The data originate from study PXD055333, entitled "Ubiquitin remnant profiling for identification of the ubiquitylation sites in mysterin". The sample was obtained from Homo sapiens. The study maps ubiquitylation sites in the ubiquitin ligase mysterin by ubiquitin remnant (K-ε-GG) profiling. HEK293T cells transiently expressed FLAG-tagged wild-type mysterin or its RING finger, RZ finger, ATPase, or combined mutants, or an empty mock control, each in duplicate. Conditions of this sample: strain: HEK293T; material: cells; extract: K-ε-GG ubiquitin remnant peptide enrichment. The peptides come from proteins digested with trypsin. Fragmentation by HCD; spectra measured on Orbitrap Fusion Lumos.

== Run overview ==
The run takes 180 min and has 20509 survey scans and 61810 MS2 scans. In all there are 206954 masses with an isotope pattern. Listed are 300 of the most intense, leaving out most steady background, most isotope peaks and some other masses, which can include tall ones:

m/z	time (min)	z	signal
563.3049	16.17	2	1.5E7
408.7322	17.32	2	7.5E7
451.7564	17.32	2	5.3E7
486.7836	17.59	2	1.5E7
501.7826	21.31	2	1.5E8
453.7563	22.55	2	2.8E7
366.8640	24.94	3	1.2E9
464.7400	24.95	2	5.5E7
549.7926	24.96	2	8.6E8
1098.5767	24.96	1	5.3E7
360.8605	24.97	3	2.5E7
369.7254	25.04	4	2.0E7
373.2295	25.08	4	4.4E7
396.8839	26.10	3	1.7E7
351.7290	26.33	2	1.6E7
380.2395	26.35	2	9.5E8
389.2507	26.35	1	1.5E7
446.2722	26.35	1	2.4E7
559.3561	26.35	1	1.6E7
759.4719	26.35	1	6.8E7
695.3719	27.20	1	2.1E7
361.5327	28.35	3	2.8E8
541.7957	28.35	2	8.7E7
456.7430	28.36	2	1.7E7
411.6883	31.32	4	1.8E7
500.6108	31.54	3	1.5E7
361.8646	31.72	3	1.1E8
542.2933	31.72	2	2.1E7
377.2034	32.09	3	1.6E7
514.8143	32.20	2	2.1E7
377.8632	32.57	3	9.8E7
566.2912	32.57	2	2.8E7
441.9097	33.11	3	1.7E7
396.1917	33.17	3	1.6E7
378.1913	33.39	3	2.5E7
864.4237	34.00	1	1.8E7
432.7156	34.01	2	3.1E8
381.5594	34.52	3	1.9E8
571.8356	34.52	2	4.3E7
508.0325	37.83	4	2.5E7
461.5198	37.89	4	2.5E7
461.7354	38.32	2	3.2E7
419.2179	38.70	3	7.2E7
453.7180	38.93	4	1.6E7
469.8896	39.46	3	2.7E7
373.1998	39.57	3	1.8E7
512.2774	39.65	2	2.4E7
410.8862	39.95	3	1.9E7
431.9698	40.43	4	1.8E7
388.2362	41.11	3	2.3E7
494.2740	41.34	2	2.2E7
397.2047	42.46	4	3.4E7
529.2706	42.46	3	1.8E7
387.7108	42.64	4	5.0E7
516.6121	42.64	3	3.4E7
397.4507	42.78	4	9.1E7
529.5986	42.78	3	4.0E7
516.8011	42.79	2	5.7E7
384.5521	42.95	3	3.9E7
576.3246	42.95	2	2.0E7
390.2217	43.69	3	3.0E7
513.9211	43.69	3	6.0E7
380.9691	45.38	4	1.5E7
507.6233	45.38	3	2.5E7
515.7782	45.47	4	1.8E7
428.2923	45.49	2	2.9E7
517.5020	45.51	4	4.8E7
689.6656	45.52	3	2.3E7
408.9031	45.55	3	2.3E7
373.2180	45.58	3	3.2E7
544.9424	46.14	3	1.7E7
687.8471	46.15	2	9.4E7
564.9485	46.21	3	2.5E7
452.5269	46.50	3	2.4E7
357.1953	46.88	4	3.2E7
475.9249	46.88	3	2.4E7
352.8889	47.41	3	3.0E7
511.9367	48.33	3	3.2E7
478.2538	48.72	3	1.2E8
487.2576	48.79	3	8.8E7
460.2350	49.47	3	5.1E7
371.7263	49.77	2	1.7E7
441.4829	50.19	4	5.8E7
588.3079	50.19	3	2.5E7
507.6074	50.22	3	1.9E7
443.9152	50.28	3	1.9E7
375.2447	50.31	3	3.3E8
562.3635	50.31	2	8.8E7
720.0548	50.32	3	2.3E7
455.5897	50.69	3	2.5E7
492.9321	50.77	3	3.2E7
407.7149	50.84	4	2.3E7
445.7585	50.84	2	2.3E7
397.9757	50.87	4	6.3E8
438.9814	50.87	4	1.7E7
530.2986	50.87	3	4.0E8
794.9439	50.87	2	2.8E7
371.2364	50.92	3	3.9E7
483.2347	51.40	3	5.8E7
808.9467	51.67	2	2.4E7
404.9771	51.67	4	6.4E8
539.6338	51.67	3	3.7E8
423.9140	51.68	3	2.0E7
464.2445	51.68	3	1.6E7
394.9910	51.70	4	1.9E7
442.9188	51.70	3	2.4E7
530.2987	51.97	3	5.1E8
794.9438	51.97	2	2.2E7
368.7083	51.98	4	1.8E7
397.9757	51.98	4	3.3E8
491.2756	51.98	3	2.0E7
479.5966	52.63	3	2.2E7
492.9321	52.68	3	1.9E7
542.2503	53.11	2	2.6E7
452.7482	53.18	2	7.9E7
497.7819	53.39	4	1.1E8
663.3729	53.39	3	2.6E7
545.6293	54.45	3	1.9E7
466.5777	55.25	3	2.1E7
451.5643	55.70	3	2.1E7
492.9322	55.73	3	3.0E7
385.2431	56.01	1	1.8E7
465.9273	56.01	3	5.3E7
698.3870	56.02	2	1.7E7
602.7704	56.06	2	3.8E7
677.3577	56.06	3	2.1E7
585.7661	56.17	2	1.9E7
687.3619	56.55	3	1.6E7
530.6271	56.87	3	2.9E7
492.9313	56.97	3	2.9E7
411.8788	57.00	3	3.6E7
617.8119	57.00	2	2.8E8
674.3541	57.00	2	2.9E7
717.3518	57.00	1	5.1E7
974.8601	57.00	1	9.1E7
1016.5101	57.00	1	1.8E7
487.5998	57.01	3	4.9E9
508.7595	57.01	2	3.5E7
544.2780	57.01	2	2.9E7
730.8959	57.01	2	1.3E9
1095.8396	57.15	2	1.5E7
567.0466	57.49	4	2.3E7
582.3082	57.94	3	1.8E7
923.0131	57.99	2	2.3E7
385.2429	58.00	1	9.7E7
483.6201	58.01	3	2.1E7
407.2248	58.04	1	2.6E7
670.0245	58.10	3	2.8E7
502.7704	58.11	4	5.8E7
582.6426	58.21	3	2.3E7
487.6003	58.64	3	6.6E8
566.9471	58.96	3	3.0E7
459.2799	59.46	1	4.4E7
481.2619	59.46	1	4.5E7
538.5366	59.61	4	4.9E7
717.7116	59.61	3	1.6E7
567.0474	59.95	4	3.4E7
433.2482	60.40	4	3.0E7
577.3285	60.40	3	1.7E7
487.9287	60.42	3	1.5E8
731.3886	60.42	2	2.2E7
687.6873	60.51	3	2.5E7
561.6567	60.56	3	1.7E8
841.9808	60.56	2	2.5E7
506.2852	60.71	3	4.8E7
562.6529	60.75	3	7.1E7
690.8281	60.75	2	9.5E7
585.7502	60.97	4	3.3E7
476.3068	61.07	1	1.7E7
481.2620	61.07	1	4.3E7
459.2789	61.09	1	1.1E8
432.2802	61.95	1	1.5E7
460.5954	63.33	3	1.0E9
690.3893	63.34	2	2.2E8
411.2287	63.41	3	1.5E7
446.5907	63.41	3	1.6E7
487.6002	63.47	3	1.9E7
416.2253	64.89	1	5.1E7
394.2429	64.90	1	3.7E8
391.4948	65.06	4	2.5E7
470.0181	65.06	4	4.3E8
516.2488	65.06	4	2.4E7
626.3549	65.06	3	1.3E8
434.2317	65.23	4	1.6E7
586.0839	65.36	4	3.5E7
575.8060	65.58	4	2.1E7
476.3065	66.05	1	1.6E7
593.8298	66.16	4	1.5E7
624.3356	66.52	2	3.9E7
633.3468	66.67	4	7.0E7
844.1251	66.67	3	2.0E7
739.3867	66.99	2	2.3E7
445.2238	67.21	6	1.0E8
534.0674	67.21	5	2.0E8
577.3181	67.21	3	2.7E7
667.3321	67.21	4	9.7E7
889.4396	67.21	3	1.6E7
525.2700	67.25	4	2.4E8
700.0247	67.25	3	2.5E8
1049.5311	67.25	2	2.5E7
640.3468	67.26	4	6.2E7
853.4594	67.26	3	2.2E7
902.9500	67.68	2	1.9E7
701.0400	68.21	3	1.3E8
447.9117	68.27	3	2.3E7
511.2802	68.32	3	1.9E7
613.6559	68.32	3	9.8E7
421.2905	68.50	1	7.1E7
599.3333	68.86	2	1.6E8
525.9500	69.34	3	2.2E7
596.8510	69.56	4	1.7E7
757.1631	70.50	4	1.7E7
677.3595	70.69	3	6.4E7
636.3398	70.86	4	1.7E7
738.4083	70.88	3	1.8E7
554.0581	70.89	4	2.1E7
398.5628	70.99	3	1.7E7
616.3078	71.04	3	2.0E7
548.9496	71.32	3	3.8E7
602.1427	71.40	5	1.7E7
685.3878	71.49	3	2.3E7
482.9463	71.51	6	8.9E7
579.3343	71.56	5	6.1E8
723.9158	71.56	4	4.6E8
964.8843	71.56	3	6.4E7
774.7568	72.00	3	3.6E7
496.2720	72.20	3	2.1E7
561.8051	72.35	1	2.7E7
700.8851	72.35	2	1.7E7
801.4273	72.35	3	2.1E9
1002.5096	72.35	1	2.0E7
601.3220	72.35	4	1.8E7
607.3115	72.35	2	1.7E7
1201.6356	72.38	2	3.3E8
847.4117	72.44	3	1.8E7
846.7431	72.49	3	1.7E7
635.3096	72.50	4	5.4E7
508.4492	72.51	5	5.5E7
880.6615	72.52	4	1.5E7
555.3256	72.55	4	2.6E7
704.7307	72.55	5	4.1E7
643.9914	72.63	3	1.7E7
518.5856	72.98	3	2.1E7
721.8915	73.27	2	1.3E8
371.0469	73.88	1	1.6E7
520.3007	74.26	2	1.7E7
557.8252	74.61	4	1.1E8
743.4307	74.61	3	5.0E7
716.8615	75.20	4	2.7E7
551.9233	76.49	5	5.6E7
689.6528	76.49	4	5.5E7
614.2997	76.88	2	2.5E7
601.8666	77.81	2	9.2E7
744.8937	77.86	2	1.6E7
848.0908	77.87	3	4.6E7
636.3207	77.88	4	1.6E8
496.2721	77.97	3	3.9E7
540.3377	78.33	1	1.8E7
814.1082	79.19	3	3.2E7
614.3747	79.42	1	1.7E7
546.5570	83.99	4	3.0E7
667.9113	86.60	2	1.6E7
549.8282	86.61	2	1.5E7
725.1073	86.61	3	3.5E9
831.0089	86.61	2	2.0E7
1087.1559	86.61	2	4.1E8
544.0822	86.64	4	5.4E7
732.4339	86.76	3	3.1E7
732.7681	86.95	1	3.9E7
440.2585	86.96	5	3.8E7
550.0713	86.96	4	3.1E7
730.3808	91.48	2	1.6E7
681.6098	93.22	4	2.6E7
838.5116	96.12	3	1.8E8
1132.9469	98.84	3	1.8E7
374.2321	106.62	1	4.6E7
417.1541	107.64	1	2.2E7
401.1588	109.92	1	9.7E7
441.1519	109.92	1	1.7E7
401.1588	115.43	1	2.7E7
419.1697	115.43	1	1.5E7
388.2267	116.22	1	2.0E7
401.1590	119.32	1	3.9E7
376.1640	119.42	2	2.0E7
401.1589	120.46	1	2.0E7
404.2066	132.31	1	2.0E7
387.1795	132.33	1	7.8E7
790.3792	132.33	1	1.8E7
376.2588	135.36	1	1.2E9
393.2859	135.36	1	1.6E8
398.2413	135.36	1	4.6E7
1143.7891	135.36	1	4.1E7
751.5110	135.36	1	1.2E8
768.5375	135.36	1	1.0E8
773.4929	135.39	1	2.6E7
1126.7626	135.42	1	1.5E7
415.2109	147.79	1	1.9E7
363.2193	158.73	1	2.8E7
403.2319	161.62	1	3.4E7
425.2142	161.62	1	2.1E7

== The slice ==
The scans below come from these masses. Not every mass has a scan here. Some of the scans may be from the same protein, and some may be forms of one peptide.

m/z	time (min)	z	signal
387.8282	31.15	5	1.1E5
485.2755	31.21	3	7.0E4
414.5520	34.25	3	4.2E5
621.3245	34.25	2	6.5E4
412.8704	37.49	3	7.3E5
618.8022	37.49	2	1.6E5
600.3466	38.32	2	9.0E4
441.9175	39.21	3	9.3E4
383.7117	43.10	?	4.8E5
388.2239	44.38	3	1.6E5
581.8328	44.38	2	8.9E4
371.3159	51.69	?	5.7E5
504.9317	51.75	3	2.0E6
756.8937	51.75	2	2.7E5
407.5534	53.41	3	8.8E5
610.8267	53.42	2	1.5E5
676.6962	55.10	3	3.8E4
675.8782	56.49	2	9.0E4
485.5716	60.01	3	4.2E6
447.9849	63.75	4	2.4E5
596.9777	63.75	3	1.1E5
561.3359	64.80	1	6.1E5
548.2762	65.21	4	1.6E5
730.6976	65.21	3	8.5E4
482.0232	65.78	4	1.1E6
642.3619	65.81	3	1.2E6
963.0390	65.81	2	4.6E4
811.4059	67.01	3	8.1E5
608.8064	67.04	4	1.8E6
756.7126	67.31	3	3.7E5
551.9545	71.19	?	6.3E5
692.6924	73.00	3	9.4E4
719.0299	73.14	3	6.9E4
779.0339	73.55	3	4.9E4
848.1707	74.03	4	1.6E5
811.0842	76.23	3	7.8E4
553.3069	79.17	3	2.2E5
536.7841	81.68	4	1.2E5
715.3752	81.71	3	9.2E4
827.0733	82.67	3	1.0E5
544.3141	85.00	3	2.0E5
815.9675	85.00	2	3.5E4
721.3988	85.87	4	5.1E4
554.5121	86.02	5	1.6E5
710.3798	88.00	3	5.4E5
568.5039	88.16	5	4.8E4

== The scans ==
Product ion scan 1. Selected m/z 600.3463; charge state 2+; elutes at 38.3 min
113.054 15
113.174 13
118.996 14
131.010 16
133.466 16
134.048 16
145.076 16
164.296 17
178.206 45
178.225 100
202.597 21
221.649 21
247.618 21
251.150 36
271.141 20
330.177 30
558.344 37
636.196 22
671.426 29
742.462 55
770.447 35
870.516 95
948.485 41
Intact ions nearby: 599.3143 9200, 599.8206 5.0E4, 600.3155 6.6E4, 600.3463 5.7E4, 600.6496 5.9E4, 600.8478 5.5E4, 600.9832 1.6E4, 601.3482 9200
Matched peaks:
| m/z | ion |
|---|---|
| 870.516 | y8+ |
| 742.462 | y7+ |
| 558.344 | y5+ |
| 330.177 | b2+ |
| 671.426 | y6+ |
| 271.141 | internal-AAQ |
Peptide matches:
  SK(gg)QAILAAQR (fairly confident)

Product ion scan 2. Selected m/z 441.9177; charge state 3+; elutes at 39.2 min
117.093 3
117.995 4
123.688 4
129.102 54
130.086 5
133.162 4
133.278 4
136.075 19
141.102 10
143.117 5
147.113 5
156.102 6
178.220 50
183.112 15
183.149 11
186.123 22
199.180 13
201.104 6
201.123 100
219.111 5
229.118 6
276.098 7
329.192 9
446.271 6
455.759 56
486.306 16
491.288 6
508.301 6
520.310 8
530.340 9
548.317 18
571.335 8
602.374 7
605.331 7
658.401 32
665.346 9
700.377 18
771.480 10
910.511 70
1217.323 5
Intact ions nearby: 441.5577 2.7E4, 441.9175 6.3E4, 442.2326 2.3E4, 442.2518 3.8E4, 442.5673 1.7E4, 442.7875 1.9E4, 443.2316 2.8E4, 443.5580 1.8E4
Matched peaks:
| m/z | ion |
|---|---|
| 201.123 | a2+ |
| 910.511 | y7+ |
| 455.759 | y7++ |
| 186.123 | internal-GK |
| 700.377 | y5+ |
| 548.317 | y9++ |
| 329.192 | y3+ |
| 571.335 | y4+ |
| 229.118 | b2+ |
Peptide matches:
  DIGKPIEK(gg)GPR (confident)

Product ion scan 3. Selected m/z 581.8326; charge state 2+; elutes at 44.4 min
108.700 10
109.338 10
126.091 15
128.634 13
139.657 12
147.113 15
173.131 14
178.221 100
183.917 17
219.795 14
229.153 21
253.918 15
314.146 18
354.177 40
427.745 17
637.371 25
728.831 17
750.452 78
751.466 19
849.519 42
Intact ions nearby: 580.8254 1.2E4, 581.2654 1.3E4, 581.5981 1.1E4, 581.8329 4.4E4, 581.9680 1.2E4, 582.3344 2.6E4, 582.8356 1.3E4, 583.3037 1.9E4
Matched peaks:
| m/z | ion |
|---|---|
| 750.452 | y5+ |
| 849.519 | y6+ |
| 637.371 | y4+ |
| 314.146 | b3+ |
| 147.113 | y1+ |
Peptide matches:
  ANQVLK(gg)FTK (fairly confident)

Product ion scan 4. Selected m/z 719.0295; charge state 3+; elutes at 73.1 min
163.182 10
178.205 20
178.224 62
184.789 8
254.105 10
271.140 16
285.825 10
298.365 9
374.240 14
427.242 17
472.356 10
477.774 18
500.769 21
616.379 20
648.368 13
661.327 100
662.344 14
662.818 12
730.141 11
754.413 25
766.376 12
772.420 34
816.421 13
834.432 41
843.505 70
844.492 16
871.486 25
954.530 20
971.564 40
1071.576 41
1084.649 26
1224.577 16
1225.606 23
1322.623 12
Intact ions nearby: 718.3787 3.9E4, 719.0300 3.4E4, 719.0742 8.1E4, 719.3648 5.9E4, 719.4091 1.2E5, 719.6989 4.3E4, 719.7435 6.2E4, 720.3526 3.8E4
Matched peaks:
| m/z | ion |
|---|---|
| 661.327 | y12++ |
| 834.432 | b6+ |
| 1224.577 | y11+ |
| 816.421 | b6-H2O+ |
| 648.368 | y6+ |
Peptide matches:
  K(gg)YLDSIPPGQYMDSSLVK (tentative)

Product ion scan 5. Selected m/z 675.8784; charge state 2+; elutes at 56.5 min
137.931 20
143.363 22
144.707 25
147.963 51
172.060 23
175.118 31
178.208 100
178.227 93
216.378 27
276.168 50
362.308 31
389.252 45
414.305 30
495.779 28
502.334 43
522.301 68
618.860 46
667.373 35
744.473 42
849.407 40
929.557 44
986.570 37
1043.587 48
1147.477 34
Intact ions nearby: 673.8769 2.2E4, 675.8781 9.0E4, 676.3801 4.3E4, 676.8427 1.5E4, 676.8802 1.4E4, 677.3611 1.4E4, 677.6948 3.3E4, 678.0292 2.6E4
Matched peaks:
| m/z | ion |
|---|---|
| 522.301 | y9++ |
| 276.168 | y2+ |
| 1043.587 | y9+ |
| 389.252 | y3+ |
| 929.557 | y7+ |
| 502.334 | y4+ |
| 744.473 | y5+ |
| 849.407 | b8+ |
| 986.570 | y8+ |
| 667.373 | precursor-NH3++ |
| 175.118 | y1+ |
Peptide matches:
  (pyro)-QPVGGGQK(gg)LLTR (confident)

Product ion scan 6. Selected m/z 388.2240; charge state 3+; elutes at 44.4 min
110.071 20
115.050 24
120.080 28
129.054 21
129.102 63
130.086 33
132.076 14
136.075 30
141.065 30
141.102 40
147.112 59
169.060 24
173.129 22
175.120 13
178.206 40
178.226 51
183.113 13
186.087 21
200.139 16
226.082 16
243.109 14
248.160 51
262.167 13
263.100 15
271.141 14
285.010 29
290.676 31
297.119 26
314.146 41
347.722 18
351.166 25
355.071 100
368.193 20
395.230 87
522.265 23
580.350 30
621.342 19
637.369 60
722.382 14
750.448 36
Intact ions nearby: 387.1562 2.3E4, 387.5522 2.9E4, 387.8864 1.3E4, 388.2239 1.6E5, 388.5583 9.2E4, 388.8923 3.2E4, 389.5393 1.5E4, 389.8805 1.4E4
Same neutral mass as scan 3, at another charge and at about the same time. Shared peaks include scan 3's b3+, y1+, y4+ and y5+.
Matched peaks:
| m/z | ion |
|---|---|
| 395.230 | y3+ |
| 129.102 | y1-H2O+ |
| 637.369 | y4+ |
| 147.112 | y1+ |
| 248.160 | y2+ |
| 314.146 | b3+ |
| 750.448 | y5+ |
| 130.086 | y1-NH3+ |
| 120.080 | immonium F |
| 297.119 | b3-NH3+ |
| 169.060 | b2-NH3+ |
| 186.087 | b2+ |
Peptide matches:
  ANQVLK(gg)FTK (confident)

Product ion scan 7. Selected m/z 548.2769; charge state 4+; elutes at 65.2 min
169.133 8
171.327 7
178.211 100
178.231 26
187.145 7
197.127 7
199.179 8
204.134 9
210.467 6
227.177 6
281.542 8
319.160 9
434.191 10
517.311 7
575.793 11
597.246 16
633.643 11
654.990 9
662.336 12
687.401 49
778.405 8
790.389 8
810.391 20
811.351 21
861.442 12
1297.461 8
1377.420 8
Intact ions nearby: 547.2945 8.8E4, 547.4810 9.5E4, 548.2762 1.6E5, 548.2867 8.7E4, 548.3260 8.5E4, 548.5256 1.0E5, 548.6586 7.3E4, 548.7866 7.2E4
Matched peaks:
| m/z | ion |
|---|---|
| 811.351 | y7+ |
| 810.391 | b7+ |
| 597.246 | y5+ |
| 434.191 | y4+ |
| 319.160 | y3+ |
| 204.134 | y2+ |
Peptide matches:
  YGQHPNIITLK(gg)DVYDDGK (fairly confident)

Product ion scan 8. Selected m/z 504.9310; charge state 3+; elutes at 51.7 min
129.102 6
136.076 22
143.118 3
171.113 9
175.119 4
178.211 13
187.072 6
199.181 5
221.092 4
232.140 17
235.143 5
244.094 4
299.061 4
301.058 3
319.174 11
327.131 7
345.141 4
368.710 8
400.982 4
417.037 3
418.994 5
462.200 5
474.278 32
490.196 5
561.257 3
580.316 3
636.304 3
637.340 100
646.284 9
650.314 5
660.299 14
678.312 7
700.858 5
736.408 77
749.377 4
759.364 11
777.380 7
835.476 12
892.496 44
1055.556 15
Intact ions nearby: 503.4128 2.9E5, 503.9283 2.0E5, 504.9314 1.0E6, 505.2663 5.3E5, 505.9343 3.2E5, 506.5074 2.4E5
Matched peaks:
| m/z | ion |
|---|---|
| 637.340 | y4+ |
| 736.408 | y5+ |
| 892.496 | y7+ |
| 474.278 | y3+ |
| 136.076 | immonium Y |
| 232.140 | y2+ |
| 1055.556 | y8+ |
| 660.299 | b7-H2O+ |
| 835.476 | y6+ |
| 319.174 | y4++ |
| 759.364 | b8-H2O+ |
| 171.113 | b2+ |
| 368.710 | y5++ |
| 678.312 | b7+ |
| 777.380 | b8+ |
| 187.072 | internal-GE |
| 650.314 | a7+ |
| 345.141 | internal-GEGT |
| 175.119 | y1+ |
| 221.092 | internal-YG |
| 244.094 | internal-GEG |
| 749.377 | a8+ |
| 143.118 | a2+ |
Peptide matches:
  IGEGTYGVVYK(gg)GR (confident)

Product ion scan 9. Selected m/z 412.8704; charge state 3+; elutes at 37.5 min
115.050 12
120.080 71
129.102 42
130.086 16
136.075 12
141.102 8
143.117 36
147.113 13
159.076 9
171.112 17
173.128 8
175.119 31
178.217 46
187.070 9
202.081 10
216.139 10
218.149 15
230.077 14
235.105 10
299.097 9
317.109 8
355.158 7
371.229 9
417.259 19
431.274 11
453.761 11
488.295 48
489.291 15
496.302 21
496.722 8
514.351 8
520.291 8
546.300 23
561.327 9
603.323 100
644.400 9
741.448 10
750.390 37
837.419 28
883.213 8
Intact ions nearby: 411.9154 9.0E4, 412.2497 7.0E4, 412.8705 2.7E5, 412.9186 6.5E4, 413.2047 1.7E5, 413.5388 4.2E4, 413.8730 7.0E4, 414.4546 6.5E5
Matched peaks:
| m/z | ion |
|---|---|
| 603.323 | y4+ |
| 120.080 | immonium F |
| 488.295 | y3+ |
| 750.390 | y5+ |
| 143.117 | a2+ |
| 175.119 | y1+ |
| 837.419 | y6+ |
| 417.259 | y2+ |
| 171.112 | b2+ |
| 230.077 | internal-DN |
| 202.081 | internal-NS |
| 299.097 | internal-DNS-H2O |
| 159.076 | internal-AD-CO |
| 187.070 | internal-AD |
| 317.109 | internal-DNS |
Peptide matches:
  VADNSFDAK(gg)R (confident)

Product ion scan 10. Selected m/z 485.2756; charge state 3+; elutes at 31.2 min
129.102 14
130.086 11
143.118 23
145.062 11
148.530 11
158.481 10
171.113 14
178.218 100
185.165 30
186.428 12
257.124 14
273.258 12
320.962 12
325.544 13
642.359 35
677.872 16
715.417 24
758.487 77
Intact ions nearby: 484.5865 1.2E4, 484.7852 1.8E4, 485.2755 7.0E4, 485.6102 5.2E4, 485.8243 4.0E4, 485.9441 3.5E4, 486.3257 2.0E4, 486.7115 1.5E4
Matched peaks:
| m/z | ion |
|---|---|
| 642.359 | y13++ |
| 715.417 | y6+ |
| 143.118 | a2+ |
| 677.872 | y14++ |
| 171.113 | b2+ |
| 129.102 | y1-H2O+ |
| 257.124 | internal-AGGA |
| 130.086 | y1-NH3+ |
Peptide matches:
  VAGGAAPSKPASAK(gg)K (tentative)

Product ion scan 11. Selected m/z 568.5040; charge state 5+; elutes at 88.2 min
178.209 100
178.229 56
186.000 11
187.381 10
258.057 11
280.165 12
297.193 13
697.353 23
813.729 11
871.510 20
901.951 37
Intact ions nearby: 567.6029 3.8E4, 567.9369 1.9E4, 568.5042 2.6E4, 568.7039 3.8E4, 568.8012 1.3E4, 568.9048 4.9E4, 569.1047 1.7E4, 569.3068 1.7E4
Matched peaks:
| m/z | ion |
|---|---|
| 901.951 | y15++ |
| 697.353 | b6+ |
Peptide matches:
  DLKPENILLDEEGHIKLTDFGLSK(gg) (doubtful)
  DLKPENILLDEEGHIK(gg)LTDFGLSK (doubtful)
  DLKPENILLDEEGHIK(gg)ITDFGLSK (doubtful)

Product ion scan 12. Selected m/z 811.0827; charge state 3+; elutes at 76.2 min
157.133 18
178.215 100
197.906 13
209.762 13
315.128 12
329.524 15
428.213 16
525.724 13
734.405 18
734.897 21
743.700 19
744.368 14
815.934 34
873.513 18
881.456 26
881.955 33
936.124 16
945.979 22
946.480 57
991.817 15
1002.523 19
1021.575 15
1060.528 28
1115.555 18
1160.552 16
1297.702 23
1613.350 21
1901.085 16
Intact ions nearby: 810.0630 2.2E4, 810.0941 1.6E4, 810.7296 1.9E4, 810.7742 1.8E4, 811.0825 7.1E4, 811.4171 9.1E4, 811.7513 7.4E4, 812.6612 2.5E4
Matched peaks:
| m/z | ion |
|---|---|
| 815.934 | y12++ |
| 881.955 | y13++ 13C |
| 881.456 | y13++ |
| 1297.702 | y9+ |
| 945.979 | y14++ |
| 1002.523 | y15++ |
| 157.133 | a2+ |
| 734.405 | y11++ |
| 873.513 | y6+ |
| 1115.555 | y17-NH3++ |
| 428.213 | b4+ |
Peptide matches:
  IAQDLEMYGINYFEIKNK(gg)K (doubtful)
  IAQDLEMYGINYFEIK(gg)NKK (doubtful)
  IAQDLEMYGINYFEIKNKK(gg) (doubtful)

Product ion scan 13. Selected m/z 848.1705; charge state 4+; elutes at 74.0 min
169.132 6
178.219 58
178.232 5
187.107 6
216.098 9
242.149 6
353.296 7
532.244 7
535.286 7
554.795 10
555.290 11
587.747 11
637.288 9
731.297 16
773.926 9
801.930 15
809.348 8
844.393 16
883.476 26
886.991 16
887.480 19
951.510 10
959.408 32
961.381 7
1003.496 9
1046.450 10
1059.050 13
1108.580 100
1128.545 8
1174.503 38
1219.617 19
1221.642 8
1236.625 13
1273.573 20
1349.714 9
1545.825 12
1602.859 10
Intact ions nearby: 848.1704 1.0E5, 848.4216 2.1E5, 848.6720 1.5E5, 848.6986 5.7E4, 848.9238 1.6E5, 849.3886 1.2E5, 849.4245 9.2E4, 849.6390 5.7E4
Matched peaks:
| m/z | ion |
|---|---|
| 1108.580 | y8+ |
| 1174.503 | b10+ |
| 959.408 | b8+ |
| 883.476 | y6+ |
| 1273.573 | b11+ |
| 1219.617 | y9-NH3+ |
| 886.991 | y15++ |
| 844.393 | b7+ |
| 731.297 | b6+ |
| 801.930 | y13++ |
| 1059.050 | y18++ |
| 1236.625 | y9+ |
| 1545.825 | y12+ |
| 555.290 | internal-QPK(gg)S |
| 587.747 | b10++ |
| 554.795 | y8++ |
| 1602.859 | y13+ |
| 951.510 | y16++ |
| 1046.450 | b9+ |
| 216.098 | internal-SQ |
| 1349.714 | y10+ |
| 637.288 | b11++ |
| 809.348 | b14++ |
| 187.107 | internal-VS |
| 242.149 | internal-LQ |
Peptide matches:
  TREDNDLDSQVSQEGLGPVLQPQPK(gg)SYFK (confident)

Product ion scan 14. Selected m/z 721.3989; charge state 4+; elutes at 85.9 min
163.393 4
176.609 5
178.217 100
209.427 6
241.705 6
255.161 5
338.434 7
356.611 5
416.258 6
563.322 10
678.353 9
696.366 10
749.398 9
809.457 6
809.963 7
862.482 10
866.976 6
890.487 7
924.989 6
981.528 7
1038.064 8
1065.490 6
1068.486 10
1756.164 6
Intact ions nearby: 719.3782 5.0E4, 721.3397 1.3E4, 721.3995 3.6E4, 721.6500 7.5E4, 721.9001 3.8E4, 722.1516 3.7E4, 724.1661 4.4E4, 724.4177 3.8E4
Matched peaks:
| m/z | ion |
|---|---|
| 862.482 | y8+ |
| 696.366 | b6+ |
| 563.322 | y5+ |
| 749.398 | y7+ |
| 678.353 | y6+ |
| 416.258 | y4+ |
| 809.457 | b7+ |
| 866.976 | y14++ |
Peptide matches:
  DLKPQNLLIDDK(gg)GTIK(gg)LADFGLAR (doubtful)

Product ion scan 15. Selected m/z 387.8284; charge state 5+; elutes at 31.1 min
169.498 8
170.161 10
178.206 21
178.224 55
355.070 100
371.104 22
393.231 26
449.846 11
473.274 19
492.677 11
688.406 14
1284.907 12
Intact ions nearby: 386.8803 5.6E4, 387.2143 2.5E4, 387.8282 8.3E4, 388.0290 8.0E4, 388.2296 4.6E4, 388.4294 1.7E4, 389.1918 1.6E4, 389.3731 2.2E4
Matched peaks:
| m/z | ion |
|---|---|
| 393.231 | y8++ |
| 473.274 | y5+ |
| 688.406 | y7+ |
Peptide matches:
  K(gg)KPQKVAGGAAPSKPASAK (doubtful)
  KK(gg)PQKVAGGAAPSKPASAK (doubtful)
  KKPQK(gg)VAGGAAPSKPASAK (doubtful)

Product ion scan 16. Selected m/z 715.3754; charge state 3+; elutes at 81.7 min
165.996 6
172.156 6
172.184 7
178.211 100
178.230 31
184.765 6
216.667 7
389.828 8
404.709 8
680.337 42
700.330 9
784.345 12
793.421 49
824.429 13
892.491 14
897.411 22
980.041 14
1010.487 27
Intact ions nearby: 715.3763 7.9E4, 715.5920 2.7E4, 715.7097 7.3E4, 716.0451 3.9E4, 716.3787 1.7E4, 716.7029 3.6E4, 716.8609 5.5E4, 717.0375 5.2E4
Matched peaks:
| m/z | ion |
|---|---|
| 793.421 | y8+ |
| 680.337 | y7+ |
| 1010.487 | b9+ |
| 897.411 | b8+ |
| 892.491 | y9+ |
Peptide matches:
  ADPSHFELLK(gg)VLGQGSFGK (fairly confident)

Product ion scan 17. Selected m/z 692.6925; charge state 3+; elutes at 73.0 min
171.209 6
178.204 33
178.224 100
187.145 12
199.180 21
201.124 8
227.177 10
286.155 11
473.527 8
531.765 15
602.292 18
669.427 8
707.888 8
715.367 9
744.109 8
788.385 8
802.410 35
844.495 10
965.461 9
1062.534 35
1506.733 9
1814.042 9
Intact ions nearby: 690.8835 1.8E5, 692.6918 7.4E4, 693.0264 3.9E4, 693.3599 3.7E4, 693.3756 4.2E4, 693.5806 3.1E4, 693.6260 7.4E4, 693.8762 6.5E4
Matched peaks:
| m/z | ion |
|---|---|
| 802.410 | y6+ |
| 1062.534 | y8+ |
| 199.180 | a2+ |
| 602.292 | y4+ |
| 531.765 | y8++ |
| 227.177 | b2+ |
| 1506.733 | y12+ |
| 715.367 | y5+ |
| 965.461 | y7+ |
| 201.124 | internal-LS |
Peptide matches:
  LITK(gg)DLSEPYSIYTYR (fairly confident)

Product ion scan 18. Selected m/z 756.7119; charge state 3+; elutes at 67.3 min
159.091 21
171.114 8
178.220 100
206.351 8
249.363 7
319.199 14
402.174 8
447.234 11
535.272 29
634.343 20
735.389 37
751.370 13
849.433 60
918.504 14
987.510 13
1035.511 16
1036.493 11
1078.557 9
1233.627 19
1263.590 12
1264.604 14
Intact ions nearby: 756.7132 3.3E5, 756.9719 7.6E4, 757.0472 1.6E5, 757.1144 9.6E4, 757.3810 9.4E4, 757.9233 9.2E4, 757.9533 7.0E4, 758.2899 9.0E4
Matched peaks:
| m/z | ion |
|---|---|
| 849.433 | y8+ |
| 735.389 | y7+ |
| 535.272 | y5+ |
| 159.091 | immonium W |
| 634.343 | y6+ |
| 1233.627 | b12+ |
| 1035.511 | y9+ |
| 918.504 | b8+ |
| 319.199 | y3+ |
| 1264.604 | y12+ 13C |
| 1263.590 | y12+ |
| 447.234 | internal-GK(gg)F |
| 171.114 | b2+ |
| 402.174 | internal-WNT |
Peptide matches:
  IGSGK(gg)FTLSGGNWNTVSETAK (fairly confident)

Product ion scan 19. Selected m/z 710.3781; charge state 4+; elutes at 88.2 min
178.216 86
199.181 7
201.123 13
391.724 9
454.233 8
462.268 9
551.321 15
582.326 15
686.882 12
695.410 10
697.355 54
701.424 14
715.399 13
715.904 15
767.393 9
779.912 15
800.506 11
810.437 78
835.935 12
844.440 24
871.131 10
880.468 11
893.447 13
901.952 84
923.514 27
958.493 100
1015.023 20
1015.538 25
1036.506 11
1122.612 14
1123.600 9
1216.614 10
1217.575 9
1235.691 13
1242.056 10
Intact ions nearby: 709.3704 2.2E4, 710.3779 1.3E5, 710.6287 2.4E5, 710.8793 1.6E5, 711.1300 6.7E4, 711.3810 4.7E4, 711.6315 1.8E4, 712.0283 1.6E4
Matched peaks:
| m/z | ion |
|---|---|
| 958.493 | y16++ |
| 901.952 | y15++ |
| 810.437 | b7+ |
| 697.355 | b6+ |
| 923.514 | b8+ |
| 844.440 | y14++ |
| 1015.023 | y17++ |
| 551.321 | y5+ |
| 715.904 | y12++ 13C |
| 779.912 | y13++ |
| 1122.612 | y9+ |
| 201.123 | a2+ |
| 715.399 | y12++ |
| 893.447 | y15-NH3++ |
| 1235.691 | y10+ |
| 686.882 | y11++ |
| 835.935 | y14-NH3++ |
| 880.468 | y8+ |
| 767.393 | y7+ |
| 462.268 | b8++ |
| 454.233 | internal-PENI |
Peptide matches:
  DLKPENILLDEEGHIK(gg)LTDFGLSK (leaning)
  DLKPENILLDEEGHIK(gg)ITDFGLSK (doubtful)

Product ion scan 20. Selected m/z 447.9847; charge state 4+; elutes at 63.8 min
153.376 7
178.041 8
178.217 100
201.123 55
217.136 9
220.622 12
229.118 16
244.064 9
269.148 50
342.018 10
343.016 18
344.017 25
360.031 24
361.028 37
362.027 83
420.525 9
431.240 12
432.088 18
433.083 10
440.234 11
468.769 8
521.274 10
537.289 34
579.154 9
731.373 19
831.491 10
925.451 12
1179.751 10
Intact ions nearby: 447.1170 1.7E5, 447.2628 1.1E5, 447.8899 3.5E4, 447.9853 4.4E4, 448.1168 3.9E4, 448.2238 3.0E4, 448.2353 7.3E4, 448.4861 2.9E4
Matched peaks:
| m/z | ion |
|---|---|
| 201.123 | a2+ |
| 269.148 | y4++ |
| 537.289 | y4+ |
| 731.373 | y11++ |
| 229.118 | b2+ |
| 220.622 | y3++ |
| 440.234 | y3+ |
Peptide matches:
  DLVSK(gg)MLHVDPHQR (fairly confident)

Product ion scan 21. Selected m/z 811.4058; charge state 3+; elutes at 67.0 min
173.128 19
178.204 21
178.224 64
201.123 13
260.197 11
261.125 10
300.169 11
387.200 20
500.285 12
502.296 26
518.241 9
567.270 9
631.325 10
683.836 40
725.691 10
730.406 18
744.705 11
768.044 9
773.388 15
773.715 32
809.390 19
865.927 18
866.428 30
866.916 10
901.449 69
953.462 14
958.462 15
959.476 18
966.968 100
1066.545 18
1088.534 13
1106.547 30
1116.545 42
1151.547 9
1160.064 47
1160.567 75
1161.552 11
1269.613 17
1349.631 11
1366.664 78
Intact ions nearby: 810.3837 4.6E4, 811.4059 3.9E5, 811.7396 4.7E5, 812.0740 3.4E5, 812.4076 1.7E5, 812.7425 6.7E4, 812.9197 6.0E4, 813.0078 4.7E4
Matched peaks:
| m/z | ion |
|---|---|
| 966.968 | y16++ |
| 1366.664 | y11+ |
| 1160.567 | y19++ 13C |
| 901.449 | y15++ |
| 1160.064 | y19++ |
| 1116.545 | y18++ |
| 683.836 | y11++ |
| 773.715 | y19+++ |
| 866.428 | y14++ 13C |
| 1106.547 | y9+ |
| 502.296 | y4+ |
| 387.200 | internal-SGK(gg) |
| 809.390 | y13++ |
| 173.128 | a2+ |
| 959.476 | y8+ |
| 730.406 | y6+ |
| 1066.545 | b9+ |
| 865.927 | y14++ |
| 1269.613 | y10+ |
| 958.462 | y16-NH3++ |
| 201.123 | b2+ |
| 1088.534 | y9-H2O+ |
| 500.285 | b4+ |
| 300.169 | internal-GK(gg) |
| 260.197 | y2+ |
| 1349.631 | y11-NH3+ |
| 744.705 | y18+++ |
| 631.325 | b5+ |
| 261.125 | internal-PY |
| 725.691 | y17+++ |
| 1151.547 | y19-NH3++ |
| 518.241 | internal-SGK(gg)M |
Peptide matches:
  ISGK(gg)MALNHPYFNDLDNQIK (confident)

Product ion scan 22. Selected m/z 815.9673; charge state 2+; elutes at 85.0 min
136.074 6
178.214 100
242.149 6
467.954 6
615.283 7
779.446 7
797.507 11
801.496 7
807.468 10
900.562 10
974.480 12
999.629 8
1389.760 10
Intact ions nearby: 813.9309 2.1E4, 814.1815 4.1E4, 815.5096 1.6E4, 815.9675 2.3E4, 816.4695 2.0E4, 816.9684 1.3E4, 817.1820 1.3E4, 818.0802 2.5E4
Matched peaks:
| m/z | ion |
|---|---|
| 900.562 | y7+ |
| 999.629 | y8+ |
| 801.496 | y6+ |
| 615.283 | b5-NH3+ |
| 242.149 | b2+ |
Peptide matches:
  QLFDQVVK(gg)TIGLR (fairly confident)

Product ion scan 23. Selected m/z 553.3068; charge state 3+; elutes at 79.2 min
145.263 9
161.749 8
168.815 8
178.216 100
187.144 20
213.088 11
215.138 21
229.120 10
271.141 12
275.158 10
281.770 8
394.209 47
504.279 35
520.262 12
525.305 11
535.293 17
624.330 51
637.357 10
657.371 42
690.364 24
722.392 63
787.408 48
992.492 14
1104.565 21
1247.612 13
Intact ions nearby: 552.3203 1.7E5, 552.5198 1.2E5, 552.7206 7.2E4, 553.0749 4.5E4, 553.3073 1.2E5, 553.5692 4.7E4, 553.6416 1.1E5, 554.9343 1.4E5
Matched peaks:
| m/z | ion |
|---|---|
| 722.392 | y11++ |
| 787.408 | y6+ |
| 394.209 | y6++ |
| 657.371 | internal-PK(gg)IGF |
| 504.279 | y4+ |
| 690.364 | y5+ |
| 1104.565 | y9+ |
| 215.138 | b2+ |
| 187.144 | a2+ |
Peptide matches:
  LTPK(gg)IGFPWSEIR (fairly confident)

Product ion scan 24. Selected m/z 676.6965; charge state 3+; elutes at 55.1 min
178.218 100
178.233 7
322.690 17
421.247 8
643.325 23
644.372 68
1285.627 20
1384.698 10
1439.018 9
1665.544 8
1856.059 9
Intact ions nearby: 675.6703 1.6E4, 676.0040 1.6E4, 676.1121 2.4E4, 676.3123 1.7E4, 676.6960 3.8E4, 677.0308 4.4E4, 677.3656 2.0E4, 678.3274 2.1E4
Matched peaks:
| m/z | ion |
|---|---|
| 644.372 | y6+ |
| 643.325 | b10++ |
| 1285.627 | b10+ |
| 322.690 | y6++ |
| 1384.698 | b11+ |
| 421.247 | b6++ |
Peptide matches:
  K(gg)IRLESEEEGVPSTAIR (tentative)

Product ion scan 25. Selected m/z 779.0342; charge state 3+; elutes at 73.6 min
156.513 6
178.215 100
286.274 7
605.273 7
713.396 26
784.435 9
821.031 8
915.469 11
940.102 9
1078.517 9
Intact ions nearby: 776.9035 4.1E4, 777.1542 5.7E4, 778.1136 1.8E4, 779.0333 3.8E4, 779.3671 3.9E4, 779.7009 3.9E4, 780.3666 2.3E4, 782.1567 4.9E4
Matched peaks:
| m/z | ion |
|---|---|
| 713.396 | y6+ |
| 915.469 | y8+ |
| 1078.517 | y9+ |
| 784.435 | y7+ |
Peptide matches:
  K(gg)AYSFC(cam)GTVEYMAPEVVNR (tentative)

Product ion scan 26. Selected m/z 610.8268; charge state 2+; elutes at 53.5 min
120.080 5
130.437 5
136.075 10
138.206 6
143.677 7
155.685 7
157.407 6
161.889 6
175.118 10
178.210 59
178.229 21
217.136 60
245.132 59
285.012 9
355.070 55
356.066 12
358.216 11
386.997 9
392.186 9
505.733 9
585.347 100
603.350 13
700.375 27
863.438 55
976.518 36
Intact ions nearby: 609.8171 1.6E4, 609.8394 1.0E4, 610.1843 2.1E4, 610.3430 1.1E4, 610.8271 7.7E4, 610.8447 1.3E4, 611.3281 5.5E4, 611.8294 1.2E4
Matched peaks:
| m/z | ion |
|---|---|
| 585.347 | y4+ |
| 217.136 | a2+ |
| 245.132 | b2+ |
| 863.438 | y6+ |
| 976.518 | y7+ |
| 700.375 | y5+ |
| 358.216 | b3+ |
| 175.118 | y1+ |
| 136.075 | immonium Y |
Peptide matches:
  MLIYDPAK(gg)R (confident)

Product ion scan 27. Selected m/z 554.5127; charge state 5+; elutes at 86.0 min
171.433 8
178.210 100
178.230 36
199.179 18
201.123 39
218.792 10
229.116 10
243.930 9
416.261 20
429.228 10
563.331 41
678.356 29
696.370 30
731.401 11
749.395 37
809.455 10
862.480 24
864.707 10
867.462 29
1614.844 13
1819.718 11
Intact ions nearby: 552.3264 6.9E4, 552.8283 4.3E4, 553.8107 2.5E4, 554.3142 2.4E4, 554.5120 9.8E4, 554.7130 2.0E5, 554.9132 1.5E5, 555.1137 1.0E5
Matched peaks:
| m/z | ion |
|---|---|
| 563.331 | y5+ |
| 201.123 | a2+ |
| 749.395 | y7+ |
| 696.370 | b6+ |
| 678.356 | y6+ |
| 867.462 | y15++ |
| 862.480 | y8+ |
| 416.261 | y4+ |
| 809.455 | b7+ |
| 229.116 | b2+ |
Peptide matches:
  DLKPQNLLIDDKGTIK(gg)LADFGLAR (tentative)
  DLKPQNLLIDDK(gg)GTIKLADFGLAR (tentative)

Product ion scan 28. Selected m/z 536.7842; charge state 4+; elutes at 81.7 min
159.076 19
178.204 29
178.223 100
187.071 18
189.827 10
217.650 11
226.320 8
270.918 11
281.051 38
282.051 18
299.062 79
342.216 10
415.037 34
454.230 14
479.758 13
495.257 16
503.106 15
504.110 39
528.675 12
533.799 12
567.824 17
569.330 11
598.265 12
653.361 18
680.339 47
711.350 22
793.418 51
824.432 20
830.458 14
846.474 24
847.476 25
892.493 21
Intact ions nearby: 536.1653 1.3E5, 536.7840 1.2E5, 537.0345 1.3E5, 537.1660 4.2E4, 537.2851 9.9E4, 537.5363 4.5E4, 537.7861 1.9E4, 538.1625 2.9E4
The same neutral mass as scan 16, at another charge and at about the same time. Recurring here: that scan's y7+, y8+ and y9+.
Matched peaks:
| m/z | ion |
|---|---|
| 793.418 | y8+ |
| 680.339 | y7+ |
| 711.350 | internal-PSHFEL |
| 892.493 | y9+ |
| 159.076 | a2+ |
| 187.071 | b2+ |
| 653.361 | y17+++ |
| 567.824 | y10++ |
| 495.257 | y5+ |
| 598.265 | internal-PSHFE |
Peptide matches:
  ADPSHFELLK(gg)VLGQGSFGK (fairly confident)

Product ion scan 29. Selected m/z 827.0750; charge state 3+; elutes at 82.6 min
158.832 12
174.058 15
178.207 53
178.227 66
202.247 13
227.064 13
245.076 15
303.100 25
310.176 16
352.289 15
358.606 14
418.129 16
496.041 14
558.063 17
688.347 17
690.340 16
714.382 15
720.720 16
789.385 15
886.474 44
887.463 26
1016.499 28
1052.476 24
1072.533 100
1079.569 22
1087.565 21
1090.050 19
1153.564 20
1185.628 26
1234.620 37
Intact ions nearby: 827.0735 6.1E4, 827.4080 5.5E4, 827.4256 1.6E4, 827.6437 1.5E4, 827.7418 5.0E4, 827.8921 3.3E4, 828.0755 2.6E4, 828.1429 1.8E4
Matched peaks:
| m/z | ion |
|---|---|
| 1072.533 | y10+ |
| 886.474 | y8+ |
| 1185.628 | y11+ |
| 303.100 | b2+ |
| 1052.476 | b8+ |
| 1153.564 | y19++ |
| 310.176 | y2+ |
| 418.129 | b3+ |
| 714.382 | y12++ |
| 174.058 | b1+ |
| 245.076 | internal-ED |
Peptide matches:
  (ac)-MEDYTKIEK(gg)IGEGTYGVVYK (fairly confident)
  (ac)-MEDYTK(gg)IEKIGEGTYGVVYK (doubtful)

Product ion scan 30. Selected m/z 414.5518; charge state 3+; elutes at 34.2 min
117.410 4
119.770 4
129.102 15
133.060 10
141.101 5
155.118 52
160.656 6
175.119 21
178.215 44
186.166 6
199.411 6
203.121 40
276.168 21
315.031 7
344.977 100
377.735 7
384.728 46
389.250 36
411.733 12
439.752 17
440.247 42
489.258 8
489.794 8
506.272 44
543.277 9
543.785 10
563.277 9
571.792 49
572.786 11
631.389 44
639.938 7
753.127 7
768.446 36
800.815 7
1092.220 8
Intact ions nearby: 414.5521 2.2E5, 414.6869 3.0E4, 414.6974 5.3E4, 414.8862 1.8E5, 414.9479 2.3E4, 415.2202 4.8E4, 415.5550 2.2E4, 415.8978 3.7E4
Matched peaks:
| m/z | ion |
|---|---|
| 571.792 | y8++ |
| 384.728 | y5++ |
| 506.272 | y7++ |
| 631.389 | y4+ |
| 440.247 | y6-NH3++ |
| 203.121 | a2+ |
| 768.446 | y5+ |
| 389.250 | y3+ |
| 175.119 | y1+ |
| 276.168 | y2+ |
| 439.752 | y6-H2O++ |
| 563.277 | y8-NH3++ |
Peptide matches:
  VMDQHK(gg)LTR (confident)

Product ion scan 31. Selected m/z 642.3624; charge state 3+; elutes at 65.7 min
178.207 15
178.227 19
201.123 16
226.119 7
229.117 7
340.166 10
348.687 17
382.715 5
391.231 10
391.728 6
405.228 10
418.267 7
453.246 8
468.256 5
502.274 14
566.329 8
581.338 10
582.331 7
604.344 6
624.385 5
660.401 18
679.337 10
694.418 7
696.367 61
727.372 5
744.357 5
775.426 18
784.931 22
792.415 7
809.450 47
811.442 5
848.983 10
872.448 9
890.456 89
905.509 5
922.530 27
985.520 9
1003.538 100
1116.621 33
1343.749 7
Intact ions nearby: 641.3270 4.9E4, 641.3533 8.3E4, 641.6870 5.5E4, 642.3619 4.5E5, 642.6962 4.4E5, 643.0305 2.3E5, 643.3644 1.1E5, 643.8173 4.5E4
Matched peaks:
| m/z | ion |
|---|---|
| 1003.538 | y8+ |
| 890.456 | y7+ |
| 696.367 | b6+ |
| 809.450 | b7+ |
| 1116.621 | y9+ |
| 922.530 | b8+ |
| 784.931 | y13++ |
| 775.426 | y6+ |
| 660.401 | y5+ |
| 348.687 | b6++ |
| 201.123 | a2+ |
| 502.274 | y8++ |
| 405.228 | b7++ |
| 679.337 | b6-NH3+ |
| 848.983 | y14++ |
| 985.520 | y8-H2O+ |
| 872.448 | y7-H2O+ |
| 453.246 | internal-PQNL |
| 566.329 | internal-PQNLL |
| 792.415 | b7-NH3+ |
| 418.267 | y4+ |
| 229.117 | b2+ |
| 226.119 | internal-PQ |
| 1343.749 | y11+ |
| 468.256 | internal-KPQN |
Peptide matches:
  DLKPQNLLIDDK(gg)GTIK (confident)

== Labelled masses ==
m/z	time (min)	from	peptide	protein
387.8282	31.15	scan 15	K(gg)KPQKVAGGAAPSKPASAK (only a guess)	NOLC1, if the peptide is right
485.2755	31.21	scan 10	VAGGAAPSKPASAK(gg)K (uncertain)	NOLC1, if the peptide is right
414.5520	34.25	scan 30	VMDQHK(gg)LTR	EZR
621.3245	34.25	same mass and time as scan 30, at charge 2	VMDQHK(gg)LTR	EZR
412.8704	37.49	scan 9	VADNSFDAK(gg)R	NOLC1
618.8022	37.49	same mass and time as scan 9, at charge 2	VADNSFDAK(gg)R	NOLC1
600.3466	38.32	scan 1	SK(gg)QAILAAQR	EDF1
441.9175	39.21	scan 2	DIGKPIEK(gg)GPR	EDF1
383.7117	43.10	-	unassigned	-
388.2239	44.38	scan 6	ANQVLK(gg)FTK	NOLC1
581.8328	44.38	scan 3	ANQVLK(gg)FTK	NOLC1
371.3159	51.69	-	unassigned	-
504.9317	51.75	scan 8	IGEGTYGVVYK(gg)GR	CDK1
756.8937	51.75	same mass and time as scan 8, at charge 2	IGEGTYGVVYK(gg)GR	CDK1
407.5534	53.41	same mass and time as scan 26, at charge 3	MLIYDPAK(gg)R	CDK1
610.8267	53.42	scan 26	MLIYDPAK(gg)R	CDK1
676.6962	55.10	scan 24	K(gg)IRLESEEEGVPSTAIR (uncertain)	CDK1, if the peptide is right
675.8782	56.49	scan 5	(pyro)-QPVGGGQK(gg)LLTR	NOLC1
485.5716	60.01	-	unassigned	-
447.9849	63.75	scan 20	DLVSK(gg)MLHVDPHQR	RPS6KA1 (or a close relative)
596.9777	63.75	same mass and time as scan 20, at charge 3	DLVSK(gg)MLHVDPHQR	RPS6KA1 (or a close relative)
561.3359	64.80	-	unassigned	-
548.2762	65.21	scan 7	YGQHPNIITLK(gg)DVYDDGK	RPS6KA1 (or a close relative)
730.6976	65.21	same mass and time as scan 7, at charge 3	YGQHPNIITLK(gg)DVYDDGK	RPS6KA1 (or a close relative)
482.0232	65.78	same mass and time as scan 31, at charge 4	DLKPQNLLIDDK(gg)GTIK	CDK1
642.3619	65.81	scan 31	DLKPQNLLIDDK(gg)GTIK	CDK1
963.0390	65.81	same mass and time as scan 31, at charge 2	DLKPQNLLIDDK(gg)GTIK	CDK1
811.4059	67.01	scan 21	ISGK(gg)MALNHPYFNDLDNQIK	CDK1
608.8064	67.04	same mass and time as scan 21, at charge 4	ISGK(gg)MALNHPYFNDLDNQIK	CDK1
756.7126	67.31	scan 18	IGSGK(gg)FTLSGGNWNTVSETAK	RPS6KA1
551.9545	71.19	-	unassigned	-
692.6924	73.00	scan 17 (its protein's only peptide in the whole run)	LITK(gg)DLSEPYSIYTYR	NAA30 (rests on one peptide)
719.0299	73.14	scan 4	K(gg)YLDSIPPGQYMDSSLVK (uncertain)	CDK1, if the peptide is right
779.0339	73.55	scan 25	K(gg)AYSFC(cam)GTVEYMAPEVVNR (uncertain)	RPS6KA1 (or a close relative), if the peptide is right
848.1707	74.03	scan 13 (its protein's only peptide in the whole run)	TREDNDLDSQVSQEGLGPVLQPQPK(gg)SYFK	HAX1 (rests on one peptide)
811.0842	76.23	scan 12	IAQDLEMYGINYFEIKNK(gg)K (site uncertain)	EZR
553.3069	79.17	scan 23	LTPK(gg)IGFPWSEIR	EZR (or a close relative)
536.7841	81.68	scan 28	ADPSHFELLK(gg)VLGQGSFGK	RPS6KA1
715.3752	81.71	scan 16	ADPSHFELLK(gg)VLGQGSFGK	RPS6KA1
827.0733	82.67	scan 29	(ac)-MEDYTKIEK(gg)IGEGTYGVVYK (site uncertain)	CDK1
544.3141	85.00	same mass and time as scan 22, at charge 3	QLFDQVVK(gg)TIGLR	EZR (or a close relative)
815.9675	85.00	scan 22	QLFDQVVK(gg)TIGLR	EZR (or a close relative)
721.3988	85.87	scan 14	DLKPQNLLIDDK(gg)GTIK(gg)LADFGLAR (only a guess)	CDK1, if the peptide is right
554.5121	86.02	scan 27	DLKPQNLLIDDKGTIK(gg)LADFGLAR (site uncertain)	CDK1
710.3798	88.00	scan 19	DLKPENILLDEEGHIK(gg)LTDFGLSK (I or L uncertain)	RPS6KA1 (or a close relative)
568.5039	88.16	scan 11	DLKPENILLDEEGHIKLTDFGLSK(gg) (only a guess)	RPS6KA1 (or a close relative), if the peptide is right

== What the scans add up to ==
- Scans 1 and 2: 2 peptides of Endothelial differentiation-related factor 1 (EDF1, O60869). These scans cover residues 24-33 and 136-146 of its 148 residues.
- Scans 3, 5, 6 and 9: 3 peptides of Nucleolar and coiled-body phosphoprotein 1 (NOLC1, Q14978). These scans cover residues 408-419, 639-648 and 658-666 of its 699 residues. Scans 10 and 15 may belong here too.
- Scans 7, 16, 18, 19, 20 and 28: 5 peptides of Ribosomal protein S6 kinase alpha-1 (RPS6KA1, Q15418). These scans cover residues 57-75, 187-210, 466-483 and 629-663 of its 735 residues. 3 of the peptides could also come from a close relative. Scans 11 and 25 may belong here too.
- Scans 8, 21, 26, 27, 29 and 31: 6 peptides of Cyclin-dependent kinase 1 (CDK1, P06493). These scans cover residues 1-22, 128-151 and 267-295 of its 297 residues. Scans 4, 14 and 24 may belong here too.
- Scans 12, 22, 23 and 30: 4 peptides of Ezrin (EZR, P15311). These scans cover residues 28-40, 157-165, 194-212 and 234-246 of its 586 residues. 2 of the peptides could also come from a close relative.